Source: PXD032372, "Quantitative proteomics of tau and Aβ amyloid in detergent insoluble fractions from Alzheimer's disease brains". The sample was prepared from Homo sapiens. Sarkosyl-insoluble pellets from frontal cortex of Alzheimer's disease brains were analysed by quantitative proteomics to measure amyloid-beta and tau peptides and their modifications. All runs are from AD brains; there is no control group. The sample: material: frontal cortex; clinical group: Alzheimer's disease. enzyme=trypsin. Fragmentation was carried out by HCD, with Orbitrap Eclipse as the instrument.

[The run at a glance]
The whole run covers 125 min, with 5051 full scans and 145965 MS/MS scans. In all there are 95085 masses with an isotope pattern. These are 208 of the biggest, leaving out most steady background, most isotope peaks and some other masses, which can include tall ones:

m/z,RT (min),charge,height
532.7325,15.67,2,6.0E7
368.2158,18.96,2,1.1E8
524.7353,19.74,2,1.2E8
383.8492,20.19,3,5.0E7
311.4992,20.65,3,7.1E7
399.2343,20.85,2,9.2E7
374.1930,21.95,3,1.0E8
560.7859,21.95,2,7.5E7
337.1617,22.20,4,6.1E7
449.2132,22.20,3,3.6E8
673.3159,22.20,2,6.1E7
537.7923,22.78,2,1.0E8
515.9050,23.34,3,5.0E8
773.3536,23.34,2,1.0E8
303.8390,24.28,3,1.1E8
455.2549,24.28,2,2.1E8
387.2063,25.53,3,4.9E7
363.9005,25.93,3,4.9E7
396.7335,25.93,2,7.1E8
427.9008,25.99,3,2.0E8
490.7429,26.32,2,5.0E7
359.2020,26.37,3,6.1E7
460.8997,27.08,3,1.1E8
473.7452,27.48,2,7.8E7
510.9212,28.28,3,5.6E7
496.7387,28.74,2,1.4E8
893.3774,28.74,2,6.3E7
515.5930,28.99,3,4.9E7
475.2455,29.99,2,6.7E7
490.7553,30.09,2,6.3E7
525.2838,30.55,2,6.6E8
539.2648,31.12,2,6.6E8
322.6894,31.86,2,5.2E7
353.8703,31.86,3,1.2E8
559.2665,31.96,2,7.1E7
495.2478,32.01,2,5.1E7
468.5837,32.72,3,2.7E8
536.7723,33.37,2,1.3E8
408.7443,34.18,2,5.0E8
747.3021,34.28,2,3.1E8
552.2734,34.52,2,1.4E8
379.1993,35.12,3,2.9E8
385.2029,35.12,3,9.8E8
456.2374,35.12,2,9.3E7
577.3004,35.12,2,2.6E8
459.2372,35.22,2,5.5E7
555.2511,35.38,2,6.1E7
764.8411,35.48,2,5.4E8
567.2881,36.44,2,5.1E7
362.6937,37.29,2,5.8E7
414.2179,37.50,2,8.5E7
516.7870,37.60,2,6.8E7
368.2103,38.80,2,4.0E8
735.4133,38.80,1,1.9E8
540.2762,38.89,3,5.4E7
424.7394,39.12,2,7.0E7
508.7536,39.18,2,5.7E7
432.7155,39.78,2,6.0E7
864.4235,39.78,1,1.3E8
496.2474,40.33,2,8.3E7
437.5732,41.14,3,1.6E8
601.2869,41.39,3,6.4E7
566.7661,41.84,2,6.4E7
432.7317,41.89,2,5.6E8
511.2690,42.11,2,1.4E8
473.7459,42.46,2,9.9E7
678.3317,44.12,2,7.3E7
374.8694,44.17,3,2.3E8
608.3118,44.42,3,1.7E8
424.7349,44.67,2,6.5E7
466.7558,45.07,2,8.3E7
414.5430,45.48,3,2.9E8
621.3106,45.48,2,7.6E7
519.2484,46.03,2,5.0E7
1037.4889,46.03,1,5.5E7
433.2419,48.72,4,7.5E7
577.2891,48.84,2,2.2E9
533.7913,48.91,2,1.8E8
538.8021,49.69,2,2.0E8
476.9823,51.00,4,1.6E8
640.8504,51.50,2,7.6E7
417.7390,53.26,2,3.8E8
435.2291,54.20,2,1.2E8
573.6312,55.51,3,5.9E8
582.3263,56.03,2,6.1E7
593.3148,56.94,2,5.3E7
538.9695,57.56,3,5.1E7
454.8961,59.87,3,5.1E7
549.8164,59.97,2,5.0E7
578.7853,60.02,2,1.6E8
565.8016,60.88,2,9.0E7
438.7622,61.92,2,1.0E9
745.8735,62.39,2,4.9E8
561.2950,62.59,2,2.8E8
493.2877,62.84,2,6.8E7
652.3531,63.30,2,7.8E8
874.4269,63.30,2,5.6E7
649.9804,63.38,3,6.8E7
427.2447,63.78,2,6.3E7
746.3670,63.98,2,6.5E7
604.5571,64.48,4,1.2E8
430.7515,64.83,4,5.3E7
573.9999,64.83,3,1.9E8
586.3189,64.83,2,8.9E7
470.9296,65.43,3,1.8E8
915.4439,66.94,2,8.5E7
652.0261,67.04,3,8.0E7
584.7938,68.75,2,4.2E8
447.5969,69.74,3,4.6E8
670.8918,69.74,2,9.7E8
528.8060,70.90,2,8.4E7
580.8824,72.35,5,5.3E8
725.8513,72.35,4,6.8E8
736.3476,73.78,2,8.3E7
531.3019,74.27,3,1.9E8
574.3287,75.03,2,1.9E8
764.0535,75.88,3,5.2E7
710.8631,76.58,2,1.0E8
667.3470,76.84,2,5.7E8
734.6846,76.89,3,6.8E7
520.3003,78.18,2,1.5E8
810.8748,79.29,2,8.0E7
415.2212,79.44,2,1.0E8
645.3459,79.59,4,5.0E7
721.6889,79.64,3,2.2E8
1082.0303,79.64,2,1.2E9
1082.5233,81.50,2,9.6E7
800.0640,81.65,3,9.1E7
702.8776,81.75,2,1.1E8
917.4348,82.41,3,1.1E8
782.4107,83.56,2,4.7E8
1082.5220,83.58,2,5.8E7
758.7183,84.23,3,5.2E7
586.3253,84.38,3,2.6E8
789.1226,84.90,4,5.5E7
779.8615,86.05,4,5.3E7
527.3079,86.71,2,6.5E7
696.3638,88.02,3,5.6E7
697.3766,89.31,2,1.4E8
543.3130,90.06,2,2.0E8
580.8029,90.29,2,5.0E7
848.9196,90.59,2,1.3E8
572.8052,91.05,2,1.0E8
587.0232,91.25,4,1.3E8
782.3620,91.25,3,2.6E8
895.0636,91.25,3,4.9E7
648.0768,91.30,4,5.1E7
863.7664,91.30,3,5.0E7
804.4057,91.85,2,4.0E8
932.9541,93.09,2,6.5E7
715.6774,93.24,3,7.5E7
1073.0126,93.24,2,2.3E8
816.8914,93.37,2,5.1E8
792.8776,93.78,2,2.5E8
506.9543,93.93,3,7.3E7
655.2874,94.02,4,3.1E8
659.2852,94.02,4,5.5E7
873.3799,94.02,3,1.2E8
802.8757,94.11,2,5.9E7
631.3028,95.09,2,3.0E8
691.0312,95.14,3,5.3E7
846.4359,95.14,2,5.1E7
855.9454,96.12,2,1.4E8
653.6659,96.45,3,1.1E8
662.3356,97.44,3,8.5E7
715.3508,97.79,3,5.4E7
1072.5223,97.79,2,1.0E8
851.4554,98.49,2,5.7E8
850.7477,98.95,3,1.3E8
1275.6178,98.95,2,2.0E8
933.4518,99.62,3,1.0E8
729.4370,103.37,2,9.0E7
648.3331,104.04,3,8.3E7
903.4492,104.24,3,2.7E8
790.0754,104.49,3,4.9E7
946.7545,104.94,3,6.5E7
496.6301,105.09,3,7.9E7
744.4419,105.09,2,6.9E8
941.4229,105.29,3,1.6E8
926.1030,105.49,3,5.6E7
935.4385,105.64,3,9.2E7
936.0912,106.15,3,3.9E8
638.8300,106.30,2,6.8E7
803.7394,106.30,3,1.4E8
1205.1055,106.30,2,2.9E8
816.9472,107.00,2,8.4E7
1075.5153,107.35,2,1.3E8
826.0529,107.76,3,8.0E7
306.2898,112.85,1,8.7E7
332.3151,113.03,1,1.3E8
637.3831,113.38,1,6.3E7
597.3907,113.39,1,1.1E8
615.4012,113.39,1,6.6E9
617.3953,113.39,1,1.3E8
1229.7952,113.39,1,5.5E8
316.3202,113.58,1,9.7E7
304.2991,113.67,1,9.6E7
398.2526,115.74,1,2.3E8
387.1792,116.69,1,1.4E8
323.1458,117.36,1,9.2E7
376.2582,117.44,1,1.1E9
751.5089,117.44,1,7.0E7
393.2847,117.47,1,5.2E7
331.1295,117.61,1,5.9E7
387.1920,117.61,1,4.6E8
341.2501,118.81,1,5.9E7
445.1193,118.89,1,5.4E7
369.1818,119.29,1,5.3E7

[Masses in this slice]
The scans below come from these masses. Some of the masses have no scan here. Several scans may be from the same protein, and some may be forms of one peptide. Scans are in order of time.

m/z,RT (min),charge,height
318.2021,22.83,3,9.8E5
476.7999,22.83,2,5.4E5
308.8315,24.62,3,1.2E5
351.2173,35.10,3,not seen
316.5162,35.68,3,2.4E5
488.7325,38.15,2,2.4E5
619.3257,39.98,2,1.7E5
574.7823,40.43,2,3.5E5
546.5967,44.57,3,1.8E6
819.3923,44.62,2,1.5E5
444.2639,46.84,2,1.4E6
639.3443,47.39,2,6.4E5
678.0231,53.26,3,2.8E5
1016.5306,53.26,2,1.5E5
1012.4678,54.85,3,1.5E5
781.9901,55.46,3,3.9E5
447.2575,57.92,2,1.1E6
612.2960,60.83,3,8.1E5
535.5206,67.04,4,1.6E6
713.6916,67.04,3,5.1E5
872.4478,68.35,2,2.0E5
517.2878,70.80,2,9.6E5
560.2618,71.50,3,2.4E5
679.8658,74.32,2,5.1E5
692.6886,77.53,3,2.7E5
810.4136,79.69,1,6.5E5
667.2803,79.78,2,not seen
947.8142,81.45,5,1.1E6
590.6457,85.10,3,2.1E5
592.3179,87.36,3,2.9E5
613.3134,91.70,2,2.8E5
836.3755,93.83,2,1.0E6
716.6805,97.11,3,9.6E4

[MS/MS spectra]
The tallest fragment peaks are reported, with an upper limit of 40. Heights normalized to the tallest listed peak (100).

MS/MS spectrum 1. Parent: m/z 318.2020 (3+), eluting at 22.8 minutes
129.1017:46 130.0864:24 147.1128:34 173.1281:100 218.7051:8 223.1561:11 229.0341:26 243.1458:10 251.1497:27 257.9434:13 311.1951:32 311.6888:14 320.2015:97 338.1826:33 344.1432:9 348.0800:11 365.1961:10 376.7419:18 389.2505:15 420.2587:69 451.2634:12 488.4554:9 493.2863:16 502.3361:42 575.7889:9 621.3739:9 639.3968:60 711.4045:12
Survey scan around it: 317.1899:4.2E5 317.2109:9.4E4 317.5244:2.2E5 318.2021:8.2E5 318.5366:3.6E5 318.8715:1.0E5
Matched peaks: 147.1128 is y1, 389.2505 is y3, 502.3361 is y4, 639.3968 is y5, 320.2015 is y5++, 376.7419 is y6++, 420.2587 is y7++, 451.2634 is b4, 129.1017 is y1-H2O, 130.0864 is y1-NH3, 311.6888 is y5-NH3++, 173.1281 is a2, 223.1561 is internal-IH-CO, 243.1458 is internal-NK, 251.1497 is internal-IH, 338.1826 is internal-SIH, 365.1961 is internal-HIN, 493.2863 is internal-HINK
Leading candidate: LSIHINKK
Estimated probability: 99%

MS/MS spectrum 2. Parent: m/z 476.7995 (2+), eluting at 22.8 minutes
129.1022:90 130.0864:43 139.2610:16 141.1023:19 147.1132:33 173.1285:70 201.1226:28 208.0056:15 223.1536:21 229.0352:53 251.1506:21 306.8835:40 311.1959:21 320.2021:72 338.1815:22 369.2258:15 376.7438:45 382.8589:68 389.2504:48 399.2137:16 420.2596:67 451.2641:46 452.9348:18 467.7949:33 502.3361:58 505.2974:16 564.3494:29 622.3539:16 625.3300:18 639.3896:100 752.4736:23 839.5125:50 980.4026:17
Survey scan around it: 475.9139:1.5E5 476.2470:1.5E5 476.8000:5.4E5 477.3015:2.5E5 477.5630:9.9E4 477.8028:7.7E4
Same neutral mass as scan 1, in a different charge state and at about the same time. Shared peaks include scan 1's b4, y1, y3, y4, y5, y5++, y6++ and y7++.
Matched peaks: 147.1132 is y1, 389.2504 is y3, 502.3361 is y4, 639.3896 is y5, 320.2021 is y5++, 752.4736 is y6, 376.7438 is y6++, 839.5125 is y7, 420.2596 is y7++, 201.1226 is b2, 451.2641 is b4, 564.3494 is b5, 129.1022 is y1-H2O, 130.0864 is y1-NH3, 173.1285 is a2, 467.7949 is precursor-H2O++, 223.1536 is internal-IH-CO, 251.1506 is internal-IH, 338.1815 is internal-SIH
Leading candidate: LSIHINKK
Estimated probability: 99%

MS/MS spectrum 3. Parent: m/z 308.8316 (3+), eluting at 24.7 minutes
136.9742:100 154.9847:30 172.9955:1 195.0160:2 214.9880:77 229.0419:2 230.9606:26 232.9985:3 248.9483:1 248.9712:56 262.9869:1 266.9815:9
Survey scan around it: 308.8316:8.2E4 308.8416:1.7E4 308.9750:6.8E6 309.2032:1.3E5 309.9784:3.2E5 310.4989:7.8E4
Matched peaks: none
Leading candidate: GQHLWQR
Estimated probability: 60%

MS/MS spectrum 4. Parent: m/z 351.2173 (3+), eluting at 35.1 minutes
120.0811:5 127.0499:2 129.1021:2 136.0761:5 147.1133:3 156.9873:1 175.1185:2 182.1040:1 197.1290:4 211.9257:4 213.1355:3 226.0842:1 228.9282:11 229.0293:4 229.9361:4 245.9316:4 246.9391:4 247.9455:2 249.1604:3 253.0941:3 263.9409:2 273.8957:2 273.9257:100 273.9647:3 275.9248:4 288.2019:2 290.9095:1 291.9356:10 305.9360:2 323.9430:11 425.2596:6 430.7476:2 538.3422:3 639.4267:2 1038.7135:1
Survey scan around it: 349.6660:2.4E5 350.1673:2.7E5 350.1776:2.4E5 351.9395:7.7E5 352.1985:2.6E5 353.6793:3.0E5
Matched peaks: 175.1185 is y1, 288.2019 is y2, 425.2596 is y3, 213.1355 is y3++, 129.1021 is b2++, 430.7476 is b7-NH3++
Leading candidate: KKLEQHIR
Estimated probability: 90%

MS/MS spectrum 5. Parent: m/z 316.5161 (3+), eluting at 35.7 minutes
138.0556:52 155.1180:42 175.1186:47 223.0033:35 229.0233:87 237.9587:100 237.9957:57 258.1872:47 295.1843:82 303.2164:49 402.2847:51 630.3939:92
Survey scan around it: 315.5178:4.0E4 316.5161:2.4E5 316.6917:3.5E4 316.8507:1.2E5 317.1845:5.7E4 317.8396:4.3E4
Matched peaks: 175.1186 is y1, 303.2164 is y2, 402.2847 is y3, 258.1872 is y4++, 630.3939 is y5, 295.1843 is precursor-CH4SO+++
Leading candidate: AM[Oxidation]VDIVKR
Estimated probability: 99%

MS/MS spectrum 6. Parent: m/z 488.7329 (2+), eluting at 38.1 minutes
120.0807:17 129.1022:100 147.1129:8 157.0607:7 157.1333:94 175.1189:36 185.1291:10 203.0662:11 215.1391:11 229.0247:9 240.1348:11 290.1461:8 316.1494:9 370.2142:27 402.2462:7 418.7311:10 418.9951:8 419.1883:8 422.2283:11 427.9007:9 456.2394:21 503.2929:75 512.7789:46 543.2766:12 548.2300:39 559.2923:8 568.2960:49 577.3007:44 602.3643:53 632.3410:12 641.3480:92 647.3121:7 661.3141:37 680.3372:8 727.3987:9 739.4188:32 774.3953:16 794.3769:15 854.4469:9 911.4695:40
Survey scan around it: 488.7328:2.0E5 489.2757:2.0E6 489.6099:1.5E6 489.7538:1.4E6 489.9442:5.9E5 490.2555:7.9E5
Matched peaks: 175.1189 is y1, 290.1461 is y2, 419.1883 is y3, 548.2300 is y4, 661.3141 is y5, 774.3953 is y6, 203.0662 is b2, 316.1494 is b3
Leading candidate: SDLLEEDR
Estimated probability: 99%
Probable co-eluting peptide: AIKELGDHVTNLR, 3+, precursor 489.28. Ions: 185.1291 is b2, 402.2462 is y3, 503.2929 is y4, 602.3643 is y5, 727.3987 is b7, 739.4188 is y6, 854.4469 is y7, 911.4695 is y8

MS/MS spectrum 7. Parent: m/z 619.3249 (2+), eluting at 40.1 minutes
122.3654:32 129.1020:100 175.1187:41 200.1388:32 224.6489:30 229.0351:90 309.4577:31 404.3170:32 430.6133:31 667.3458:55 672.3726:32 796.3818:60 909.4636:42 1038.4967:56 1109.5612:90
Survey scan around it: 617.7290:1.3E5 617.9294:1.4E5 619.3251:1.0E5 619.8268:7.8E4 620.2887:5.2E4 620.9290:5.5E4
Matched peaks: 175.1187 is y1, 667.3458 is y5, 796.3818 is y6, 909.4636 is y7, 1038.4967 is y8, 1109.5612 is y9, 200.1388 is b2
Leading candidate: KAEIELEYSR
Estimated probability: 99%

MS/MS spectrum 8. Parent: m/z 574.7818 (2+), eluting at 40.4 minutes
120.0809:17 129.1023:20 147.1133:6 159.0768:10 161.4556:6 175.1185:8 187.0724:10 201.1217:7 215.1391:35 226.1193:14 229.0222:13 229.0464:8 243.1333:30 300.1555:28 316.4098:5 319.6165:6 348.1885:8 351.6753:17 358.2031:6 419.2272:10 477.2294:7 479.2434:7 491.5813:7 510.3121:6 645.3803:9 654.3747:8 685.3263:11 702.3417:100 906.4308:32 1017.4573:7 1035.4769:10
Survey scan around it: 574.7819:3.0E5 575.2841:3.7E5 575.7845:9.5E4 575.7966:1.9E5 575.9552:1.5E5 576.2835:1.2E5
Matched peaks: 147.1133 is y1, 348.1885 is y3, 477.2294 is y4, 702.3417 is y6, 351.6753 is y6++, 906.4308 is y8, 1035.4769 is y9, 243.1333 is b2, 300.1555 is b3, 129.1023 is y1-H2O, 1017.4573 is y9-H2O, 215.1391 is a2, 159.0768 is internal-EG-CO, 187.0724 is internal-EG, 226.1193 is internal-PQ, 120.0809 is imm(F)
Leading candidate: LEGFPQENSK
Estimated probability: 99%

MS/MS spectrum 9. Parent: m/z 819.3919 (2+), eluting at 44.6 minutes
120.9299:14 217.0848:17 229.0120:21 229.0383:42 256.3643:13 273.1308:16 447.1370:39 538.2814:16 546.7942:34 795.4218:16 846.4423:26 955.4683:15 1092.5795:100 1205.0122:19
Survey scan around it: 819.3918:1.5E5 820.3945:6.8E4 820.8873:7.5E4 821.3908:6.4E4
Matched peaks: 795.4218 is y7, 1092.5795 is y10, 546.7942 is y10++, 217.0848 is b2, 447.1370 is b4, 538.2814 is y10-NH3++
Leading candidate: TDDDVPSLHSEPVAR
Estimated probability: 90%

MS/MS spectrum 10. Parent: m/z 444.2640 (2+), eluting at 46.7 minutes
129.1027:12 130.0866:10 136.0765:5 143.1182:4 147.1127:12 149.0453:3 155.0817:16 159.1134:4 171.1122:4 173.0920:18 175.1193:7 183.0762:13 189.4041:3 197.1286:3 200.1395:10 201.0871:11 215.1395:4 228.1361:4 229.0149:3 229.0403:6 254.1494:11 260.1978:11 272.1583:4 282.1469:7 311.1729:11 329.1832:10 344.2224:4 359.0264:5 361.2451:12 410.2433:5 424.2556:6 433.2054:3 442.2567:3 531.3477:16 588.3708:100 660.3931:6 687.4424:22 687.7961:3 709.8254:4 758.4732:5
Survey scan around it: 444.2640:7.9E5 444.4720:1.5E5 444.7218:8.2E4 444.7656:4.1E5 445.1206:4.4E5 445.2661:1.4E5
Matched peaks: 147.1127 is y1, 260.1978 is y2, 361.2451 is y3, 531.3477 is y5, 588.3708 is y6, 687.4424 is y7, 344.2224 is y7++, 758.4732 is y8, 201.0871 is b2, 129.1027 is y1-H2O, 130.0866 is y1-NH3, 183.0762 is b2-H2O, 282.1469 is b3-H2O, 173.0920 is a2, 272.1583 is a3, 143.1182 is internal-AV-CO, 171.1122 is internal-AV, 197.1286 is internal-IT-H2O, 215.1395 is internal-IT, 228.1361 is internal-AVG, 329.1832 is internal-GGIT
Leading candidate: EAVGGITIK
Estimated probability: 99%

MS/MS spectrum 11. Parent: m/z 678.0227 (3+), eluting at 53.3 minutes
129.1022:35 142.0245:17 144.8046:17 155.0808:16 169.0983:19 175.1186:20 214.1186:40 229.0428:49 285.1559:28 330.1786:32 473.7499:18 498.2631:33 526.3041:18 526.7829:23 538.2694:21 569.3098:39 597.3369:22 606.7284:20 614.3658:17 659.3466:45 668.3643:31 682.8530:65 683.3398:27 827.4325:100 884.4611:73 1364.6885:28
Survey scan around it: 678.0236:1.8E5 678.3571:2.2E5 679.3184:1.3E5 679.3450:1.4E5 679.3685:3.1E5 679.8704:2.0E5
Matched peaks: 175.1186 is y1, 659.3466 is y7, 330.1786 is y7++, 827.4325 is y9, 884.4611 is y10, 526.7829 is y12++, 1364.6885 is y16, 682.8530 is y16++, 214.1186 is b3, 285.1559 is b4, 498.2631 is b7, 569.3098 is b8, 668.3643 is b9, 155.0808 is internal-GP, 169.0983 is internal-PA
Leading candidate: AAAAAAAAVPSAGPAGPAPTSAAGR
Estimated probability: 90%

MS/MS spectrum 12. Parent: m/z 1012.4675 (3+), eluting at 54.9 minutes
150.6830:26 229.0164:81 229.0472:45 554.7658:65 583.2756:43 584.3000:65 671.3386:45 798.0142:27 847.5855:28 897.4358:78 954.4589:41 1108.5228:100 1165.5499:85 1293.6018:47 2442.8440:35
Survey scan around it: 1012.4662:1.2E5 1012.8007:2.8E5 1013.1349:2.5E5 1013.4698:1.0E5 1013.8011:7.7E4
Matched peaks: 584.3000 is y6, 671.3386 is y7, 897.4358 is y9, 954.4589 is y10, 1108.5228 is y12, 554.7658 is y12++, 1165.5499 is y13, 583.2756 is y13++, 1293.6018 is y15
Leading candidate: GLGAGAGAGGSAGGVGATGGAGC[Carbamidomethyl]AGAGPGGPESPDAGPK
Estimated probability: 60%

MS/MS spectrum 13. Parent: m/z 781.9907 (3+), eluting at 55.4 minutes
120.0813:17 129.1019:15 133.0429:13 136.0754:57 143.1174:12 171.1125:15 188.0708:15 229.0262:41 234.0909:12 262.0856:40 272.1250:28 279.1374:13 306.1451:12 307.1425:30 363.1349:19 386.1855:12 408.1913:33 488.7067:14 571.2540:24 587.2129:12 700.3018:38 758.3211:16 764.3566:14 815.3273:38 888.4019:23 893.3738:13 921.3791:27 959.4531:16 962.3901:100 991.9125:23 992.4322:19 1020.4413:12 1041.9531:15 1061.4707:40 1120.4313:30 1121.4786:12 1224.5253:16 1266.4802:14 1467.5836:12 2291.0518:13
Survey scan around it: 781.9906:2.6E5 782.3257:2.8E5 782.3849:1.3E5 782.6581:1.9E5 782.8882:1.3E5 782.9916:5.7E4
Matched peaks: 307.1425 is y2, 408.1913 is y3, 571.2540 is y4, 700.3018 is y5, 815.3273 is y6, 962.3901 is y7, 1061.4707 is y8, 1224.5253 is y9, 1467.5836 is y11, 1041.9531 is y16++, 262.0856 is b2, 363.1349 is b3, 1120.4313 is b9, 129.1019 is y1-H2O, 1266.4802 is b10-NH3, 234.0909 is a2, 386.1855 is internal-PC[Carbamidomethyl]K, 120.0813 is imm(F), 133.0429 is imm(C(cam)), 136.0754 is imm(Y)
Leading candidate: TC[Carbamidomethyl]TPC[Carbamidomethyl]KENEYVFDEYTC[Carbamidomethyl]K
Estimated probability: 99%

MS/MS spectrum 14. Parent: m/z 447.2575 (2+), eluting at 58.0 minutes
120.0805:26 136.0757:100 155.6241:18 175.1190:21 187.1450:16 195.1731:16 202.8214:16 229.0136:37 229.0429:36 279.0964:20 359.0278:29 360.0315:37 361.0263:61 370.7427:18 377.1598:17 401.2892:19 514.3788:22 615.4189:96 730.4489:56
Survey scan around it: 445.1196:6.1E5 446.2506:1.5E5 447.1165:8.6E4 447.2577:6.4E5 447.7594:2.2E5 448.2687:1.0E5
Matched peaks: 175.1190 is y1, 401.2892 is y3, 514.3788 is y4, 615.4189 is y5, 730.4489 is y6, 279.0964 is b2, 136.0757 is imm(Y)
Leading candidate: YDTLIIR
Estimated probability: 99%

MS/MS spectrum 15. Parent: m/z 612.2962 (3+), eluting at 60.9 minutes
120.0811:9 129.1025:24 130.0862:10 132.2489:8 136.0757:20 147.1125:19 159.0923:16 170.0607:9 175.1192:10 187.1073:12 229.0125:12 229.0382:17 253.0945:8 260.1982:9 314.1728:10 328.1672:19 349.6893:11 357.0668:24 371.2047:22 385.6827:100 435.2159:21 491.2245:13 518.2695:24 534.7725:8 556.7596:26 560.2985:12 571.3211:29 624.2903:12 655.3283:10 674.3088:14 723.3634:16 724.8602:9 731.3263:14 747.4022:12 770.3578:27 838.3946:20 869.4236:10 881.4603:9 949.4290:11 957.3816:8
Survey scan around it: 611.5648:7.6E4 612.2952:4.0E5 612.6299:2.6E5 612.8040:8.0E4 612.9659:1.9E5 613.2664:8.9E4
Matched peaks: 147.1125 is y1, 260.1982 is y2, 560.2985 is y5, 723.3634 is y6, 838.3946 is y7, 371.2047 is b3, 518.2695 is b4, 655.3283 is b5, 328.1672 is b5++, 770.3578 is b6, 385.6827 is b6++, 869.4236 is b7, 435.2159 is b7++, 556.7596 is b9++, 731.3263 is b12++, 129.1025 is y1-H2O, 130.0862 is y1-NH3, 949.4290 is y8-NH3, 120.0811 is b2-NH3++, 253.0945 is internal-HD, 136.0757 is imm(Y)
Leading candidate: RVDFHDVQDYADNIK
Estimated probability: 99%

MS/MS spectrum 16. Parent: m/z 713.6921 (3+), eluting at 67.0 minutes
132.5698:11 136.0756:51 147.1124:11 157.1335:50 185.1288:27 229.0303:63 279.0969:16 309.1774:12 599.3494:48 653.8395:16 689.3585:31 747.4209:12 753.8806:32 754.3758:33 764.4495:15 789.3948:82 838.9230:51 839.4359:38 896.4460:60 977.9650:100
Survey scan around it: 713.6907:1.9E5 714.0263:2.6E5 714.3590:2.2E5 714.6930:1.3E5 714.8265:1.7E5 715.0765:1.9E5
Matched peaks: 764.4495 is y7, 653.8395 is y11++, 689.3585 is y12++, 753.8806 is y13++, 789.3948 is y14++, 838.9230 is y15++, 896.4460 is y16++, 977.9650 is y17++, 185.1288 is b2, 747.4209 is y7-NH3, 157.1335 is a2, 279.0969 is internal-YD, 136.0756 is imm(Y), 754.3758 is y13++ isotope
Leading candidate: ALYDVAEAEEHFPAPARPR
Estimated probability: 90%

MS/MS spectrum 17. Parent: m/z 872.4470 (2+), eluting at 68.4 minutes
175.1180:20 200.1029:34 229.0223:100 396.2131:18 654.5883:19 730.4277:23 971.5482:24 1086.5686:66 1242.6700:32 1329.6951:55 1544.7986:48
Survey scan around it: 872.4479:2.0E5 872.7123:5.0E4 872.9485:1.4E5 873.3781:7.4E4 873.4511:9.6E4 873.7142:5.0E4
Matched peaks: 175.1180 is y1, 971.5482 is y8, 1086.5686 is y9, 1242.6700 is y11, 1329.6951 is y12, 1544.7986 is y14, 200.1029 is b2
Leading candidate: AQSQSGVDLQEDVLVR
Estimated probability: 90%

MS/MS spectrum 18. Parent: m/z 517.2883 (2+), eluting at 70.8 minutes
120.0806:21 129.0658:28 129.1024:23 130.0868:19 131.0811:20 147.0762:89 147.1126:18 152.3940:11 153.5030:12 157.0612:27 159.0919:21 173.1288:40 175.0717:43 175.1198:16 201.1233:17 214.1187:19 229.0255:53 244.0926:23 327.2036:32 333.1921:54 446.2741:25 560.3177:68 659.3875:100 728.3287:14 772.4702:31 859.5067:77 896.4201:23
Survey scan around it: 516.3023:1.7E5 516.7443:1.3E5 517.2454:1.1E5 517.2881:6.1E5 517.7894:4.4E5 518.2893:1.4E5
Matched peaks: 147.1126 is y1, 333.1921 is y2, 446.2741 is y3, 560.3177 is y4, 659.3875 is y5, 772.4702 is y6, 859.5067 is y7, 175.0717 is b2, 129.1024 is y1-H2O, 130.0868 is y1-NH3, 157.0612 is b2-H2O, 244.0926 is b3-H2O, 147.0762 is a2, 173.1288 is internal-SL-CO, 201.1233 is internal-SL, 214.1187 is internal-VN, 327.2036 is internal-LVN, 159.0919 is imm(W)
Leading candidate: SSSLVNLWK
Estimated probability: 99%

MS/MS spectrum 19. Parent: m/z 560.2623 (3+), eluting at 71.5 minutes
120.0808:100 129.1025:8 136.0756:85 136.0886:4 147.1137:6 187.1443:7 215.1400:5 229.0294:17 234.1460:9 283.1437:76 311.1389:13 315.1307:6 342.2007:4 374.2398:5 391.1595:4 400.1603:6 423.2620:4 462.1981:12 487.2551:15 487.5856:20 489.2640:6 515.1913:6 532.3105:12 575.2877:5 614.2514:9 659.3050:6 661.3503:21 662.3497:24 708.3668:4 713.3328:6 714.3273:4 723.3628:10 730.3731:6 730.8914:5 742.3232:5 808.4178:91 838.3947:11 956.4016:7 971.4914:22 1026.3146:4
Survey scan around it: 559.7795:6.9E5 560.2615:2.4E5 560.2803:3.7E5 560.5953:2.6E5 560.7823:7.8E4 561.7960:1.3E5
Against scan 15, this peptide measures about 156.10 Da lighter. The peaks in common include that scan's y1, y6 and y7. Moved by the same mass: that scan's b6 to 614.2514 (b5 here), b7 to 713.3328 (b6 here).
Matched peaks: 147.1137 is y1, 374.2398 is y3, 489.2640 is y4, 723.3628 is y6, 838.3947 is y7, 659.3050 is y11++, 614.2514 is b5, 713.3328 is b6, 956.4016 is b8, 129.1025 is y1-H2O, 400.1603 is internal-DFH, 120.0808 is imm(F), 136.0756 is imm(Y)
Leading candidate: VDFHDVQDYADNIK
Estimated probability: 99%

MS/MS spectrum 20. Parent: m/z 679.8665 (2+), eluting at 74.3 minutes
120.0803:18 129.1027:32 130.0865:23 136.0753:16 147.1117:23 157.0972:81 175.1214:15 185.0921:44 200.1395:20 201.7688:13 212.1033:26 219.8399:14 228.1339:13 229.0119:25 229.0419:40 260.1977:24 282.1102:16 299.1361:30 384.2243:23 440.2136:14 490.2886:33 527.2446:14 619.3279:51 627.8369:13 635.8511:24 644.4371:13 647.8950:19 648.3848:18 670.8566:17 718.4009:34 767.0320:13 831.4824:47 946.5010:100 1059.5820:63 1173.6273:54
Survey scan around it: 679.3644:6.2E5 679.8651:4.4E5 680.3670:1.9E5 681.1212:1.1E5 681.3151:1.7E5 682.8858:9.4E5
Matched peaks: none
Leading candidate: unidentified

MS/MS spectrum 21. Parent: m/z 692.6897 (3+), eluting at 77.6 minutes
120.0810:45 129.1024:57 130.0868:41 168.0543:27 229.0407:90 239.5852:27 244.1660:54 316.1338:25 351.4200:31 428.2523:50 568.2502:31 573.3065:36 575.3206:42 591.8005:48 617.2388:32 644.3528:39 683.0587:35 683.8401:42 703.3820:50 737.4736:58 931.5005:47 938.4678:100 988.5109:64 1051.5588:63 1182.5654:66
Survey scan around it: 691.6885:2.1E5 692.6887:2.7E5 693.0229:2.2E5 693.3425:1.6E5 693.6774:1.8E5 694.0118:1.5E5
Matched peaks: 244.1660 is y2, 428.2523 is y4, 575.3206 is y5, 703.3820 is y6, 931.5005 is y8, 988.5109 is y9, 129.1024 is y1-H2O, 130.0868 is y1-NH3, 120.0810 is imm(F)
Leading candidate: SKLESVISDEGDLQFPSPK
Estimated probability: 90%

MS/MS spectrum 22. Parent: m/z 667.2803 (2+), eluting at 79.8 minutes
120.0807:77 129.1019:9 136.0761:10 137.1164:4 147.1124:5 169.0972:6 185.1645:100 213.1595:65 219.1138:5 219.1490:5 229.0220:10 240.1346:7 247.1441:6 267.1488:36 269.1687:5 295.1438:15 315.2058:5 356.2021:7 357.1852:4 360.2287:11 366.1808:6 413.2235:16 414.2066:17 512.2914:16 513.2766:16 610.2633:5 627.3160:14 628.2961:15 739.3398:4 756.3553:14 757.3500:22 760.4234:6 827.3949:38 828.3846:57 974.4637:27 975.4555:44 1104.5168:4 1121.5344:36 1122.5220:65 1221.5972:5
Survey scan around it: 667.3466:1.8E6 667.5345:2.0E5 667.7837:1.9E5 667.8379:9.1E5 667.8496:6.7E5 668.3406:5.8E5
Matched peaks: none
Leading candidate: none found

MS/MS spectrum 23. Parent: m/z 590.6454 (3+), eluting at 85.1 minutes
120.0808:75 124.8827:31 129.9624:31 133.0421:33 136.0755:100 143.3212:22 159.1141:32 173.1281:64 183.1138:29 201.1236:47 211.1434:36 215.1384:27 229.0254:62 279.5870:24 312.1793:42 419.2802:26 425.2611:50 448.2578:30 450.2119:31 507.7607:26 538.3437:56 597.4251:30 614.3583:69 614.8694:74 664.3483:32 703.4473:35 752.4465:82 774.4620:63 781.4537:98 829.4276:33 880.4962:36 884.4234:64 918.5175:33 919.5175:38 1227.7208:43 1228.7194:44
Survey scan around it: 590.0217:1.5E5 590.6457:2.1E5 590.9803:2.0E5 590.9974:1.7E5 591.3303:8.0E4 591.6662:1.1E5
Matched peaks: 312.1793 is y2, 425.2611 is y3, 538.3437 is y4, 752.4465 is y6, 880.4962 is y7, 664.3483 is y11++, 201.1236 is b2, 183.1138 is b2-H2O, 173.1281 is a2, 133.0421 is imm(C(cam))
Leading candidate: LSLESC[Carbamidomethyl]SLQDVLLHR
Estimated probability: 99%

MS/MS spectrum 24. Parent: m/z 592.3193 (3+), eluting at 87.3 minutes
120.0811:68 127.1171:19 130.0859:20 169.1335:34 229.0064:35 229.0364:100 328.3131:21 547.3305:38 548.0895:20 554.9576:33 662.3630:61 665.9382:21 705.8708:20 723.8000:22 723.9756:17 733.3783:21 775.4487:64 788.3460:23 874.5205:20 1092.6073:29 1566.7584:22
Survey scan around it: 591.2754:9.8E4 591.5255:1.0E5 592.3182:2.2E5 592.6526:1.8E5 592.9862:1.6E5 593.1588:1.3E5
Matched peaks: 547.3305 is y4, 662.3630 is y5, 775.4487 is y6, 874.5205 is y7, 1092.6073 is y9, 733.3783 is y12++, 120.0811 is imm(F)
Leading candidate: IPVDEEAFVIDFKPR
Estimated probability: 90%

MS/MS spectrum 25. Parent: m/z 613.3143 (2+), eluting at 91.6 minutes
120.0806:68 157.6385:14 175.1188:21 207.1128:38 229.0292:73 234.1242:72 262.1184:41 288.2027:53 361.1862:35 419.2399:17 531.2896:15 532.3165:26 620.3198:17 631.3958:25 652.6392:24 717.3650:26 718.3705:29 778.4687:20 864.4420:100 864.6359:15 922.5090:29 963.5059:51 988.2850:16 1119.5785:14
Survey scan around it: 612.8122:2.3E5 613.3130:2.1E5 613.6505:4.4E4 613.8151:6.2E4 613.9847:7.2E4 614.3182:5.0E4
Matched peaks: 175.1188 is y1, 419.2399 is y3, 532.3165 is y4, 631.3958 is y5, 778.4687 is y6, 922.5090 is y8, 120.0806 is imm(F)
Leading candidate: DSTGSFVLPFR
Estimated probability: 98%
Probable co-eluting peptide: NFVFWQDIR, 2+, precursor 612.81. Ions: 262.1184 is b2, 288.2027 is y2, 361.1862 is b3, 531.2896 is y4, 717.3650 is y5, 963.5059 is y7

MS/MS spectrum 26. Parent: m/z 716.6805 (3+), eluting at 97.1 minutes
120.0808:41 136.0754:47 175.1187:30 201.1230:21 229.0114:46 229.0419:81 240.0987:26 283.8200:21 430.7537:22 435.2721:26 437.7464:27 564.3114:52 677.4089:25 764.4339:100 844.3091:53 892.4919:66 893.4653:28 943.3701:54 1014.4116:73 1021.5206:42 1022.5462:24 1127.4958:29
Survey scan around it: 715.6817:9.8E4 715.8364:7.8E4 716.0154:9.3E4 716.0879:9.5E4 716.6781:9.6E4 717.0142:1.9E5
Matched peaks: 175.1187 is y1, 435.2721 is y3, 564.3114 is y4, 677.4089 is y5, 764.4339 is y6, 892.4919 is y7, 1021.5206 is y8, 893.4653 is y15++, 844.3091 is b7, 943.3701 is b8, 1014.4116 is b9, 1127.4958 is b10, 437.7464 is y7-H2O++, 201.1230 is internal-SI, 120.0808 is imm(F)
Leading candidate: DSC[Carbamidomethyl]WHSAVALEQSIEFIR
Estimated probability: 99%

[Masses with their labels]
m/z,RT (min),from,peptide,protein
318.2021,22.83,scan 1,LSIHINKK,GRM5
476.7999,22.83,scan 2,LSIHINKK,GRM5
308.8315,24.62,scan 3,GQHLWQR (uncertain),"GRM5, if the peptide is right"
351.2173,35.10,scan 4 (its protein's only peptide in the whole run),KKLEQHIR,SPATA31D1 (or a close relative) (rests on one peptide)
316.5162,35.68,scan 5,AM[Oxidation]VDIVKR,GRM5
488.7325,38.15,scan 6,SDLLEEDR,RAB24
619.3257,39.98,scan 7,KAEIELEYSR,SRGAP3
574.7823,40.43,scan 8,LEGFPQENSK,GRM5
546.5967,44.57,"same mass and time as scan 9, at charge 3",TDDDVPSLHSEPVAR,GRM5
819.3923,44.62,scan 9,TDDDVPSLHSEPVAR,GRM5
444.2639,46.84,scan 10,EAVGGITIK,GRM5
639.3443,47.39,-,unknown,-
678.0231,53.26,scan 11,AAAAAAAAVPSAGPAGPAPTSAAGR,IRS2
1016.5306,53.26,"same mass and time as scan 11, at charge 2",AAAAAAAAVPSAGPAGPAPTSAAGR,IRS2
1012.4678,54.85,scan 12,GLGAGAGAGGSAGGVGATGGAGC[Carbamidomethyl]AGAGPGGPESPDAGPK (uncertain),"GRM5, if the peptide is right"
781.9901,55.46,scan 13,TC[Carbamidomethyl]TPC[Carbamidomethyl]KENEYVFDEYTC[Carbamidomethyl]K,GRM5
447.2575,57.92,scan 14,YDTLIIR,GRM5
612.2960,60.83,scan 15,RVDFHDVQDYADNIK,RAB24
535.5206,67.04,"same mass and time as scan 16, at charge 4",ALYDVAEAEEHFPAPARPR,GRM5
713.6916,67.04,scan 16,ALYDVAEAEEHFPAPARPR,GRM5
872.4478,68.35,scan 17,AQSQSGVDLQEDVLVR,MYO9A
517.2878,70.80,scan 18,SSSLVNLWK,GRM5
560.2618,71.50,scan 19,VDFHDVQDYADNIK,RAB24
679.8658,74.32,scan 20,unknown,-
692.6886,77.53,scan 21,SKLESVISDEGDLQFPSPK,MYO9A
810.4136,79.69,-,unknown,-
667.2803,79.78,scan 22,unknown,-
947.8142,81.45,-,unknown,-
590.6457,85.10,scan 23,LSLESC[Carbamidomethyl]SLQDVLLHR,DSTYK
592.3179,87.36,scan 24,IPVDEEAFVIDFKPR,PAM
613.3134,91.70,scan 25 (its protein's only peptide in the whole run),DSTGSFVLPFR,C9orf72 (rests on one peptide)
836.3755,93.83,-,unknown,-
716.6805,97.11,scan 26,DSC[Carbamidomethyl]WHSAVALEQSIEFIR,GRM5

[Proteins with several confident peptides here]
- Scans 1, 2, 5, 8, 9, 10, 13, 14, 16, 18 and 26: 10 peptides of Metabotropic glutamate receptor 5 (GRM5, P41594). These scans cover residues 97-114, 201-208, 320-328, 367-376, 533-550, 859-867, 933-940, 999-1017, 1035-1049 and 1197-1203 of its 1212 residues. Scans 3 and 12 may belong here too.
- Scans 6, 15 and 19: 3 peptides of Ras-related protein Rab-24 (RAB24, Q969Q5). These scans cover residues 122-129 and 133-147 of its 203 residues.
- Scans 17 and 21: 2 peptides of Unconventional myosin-IXa (MYO9A, B2RTY4). These scans cover residues 1238-1253 and 1342-1360 of its 2548 residues.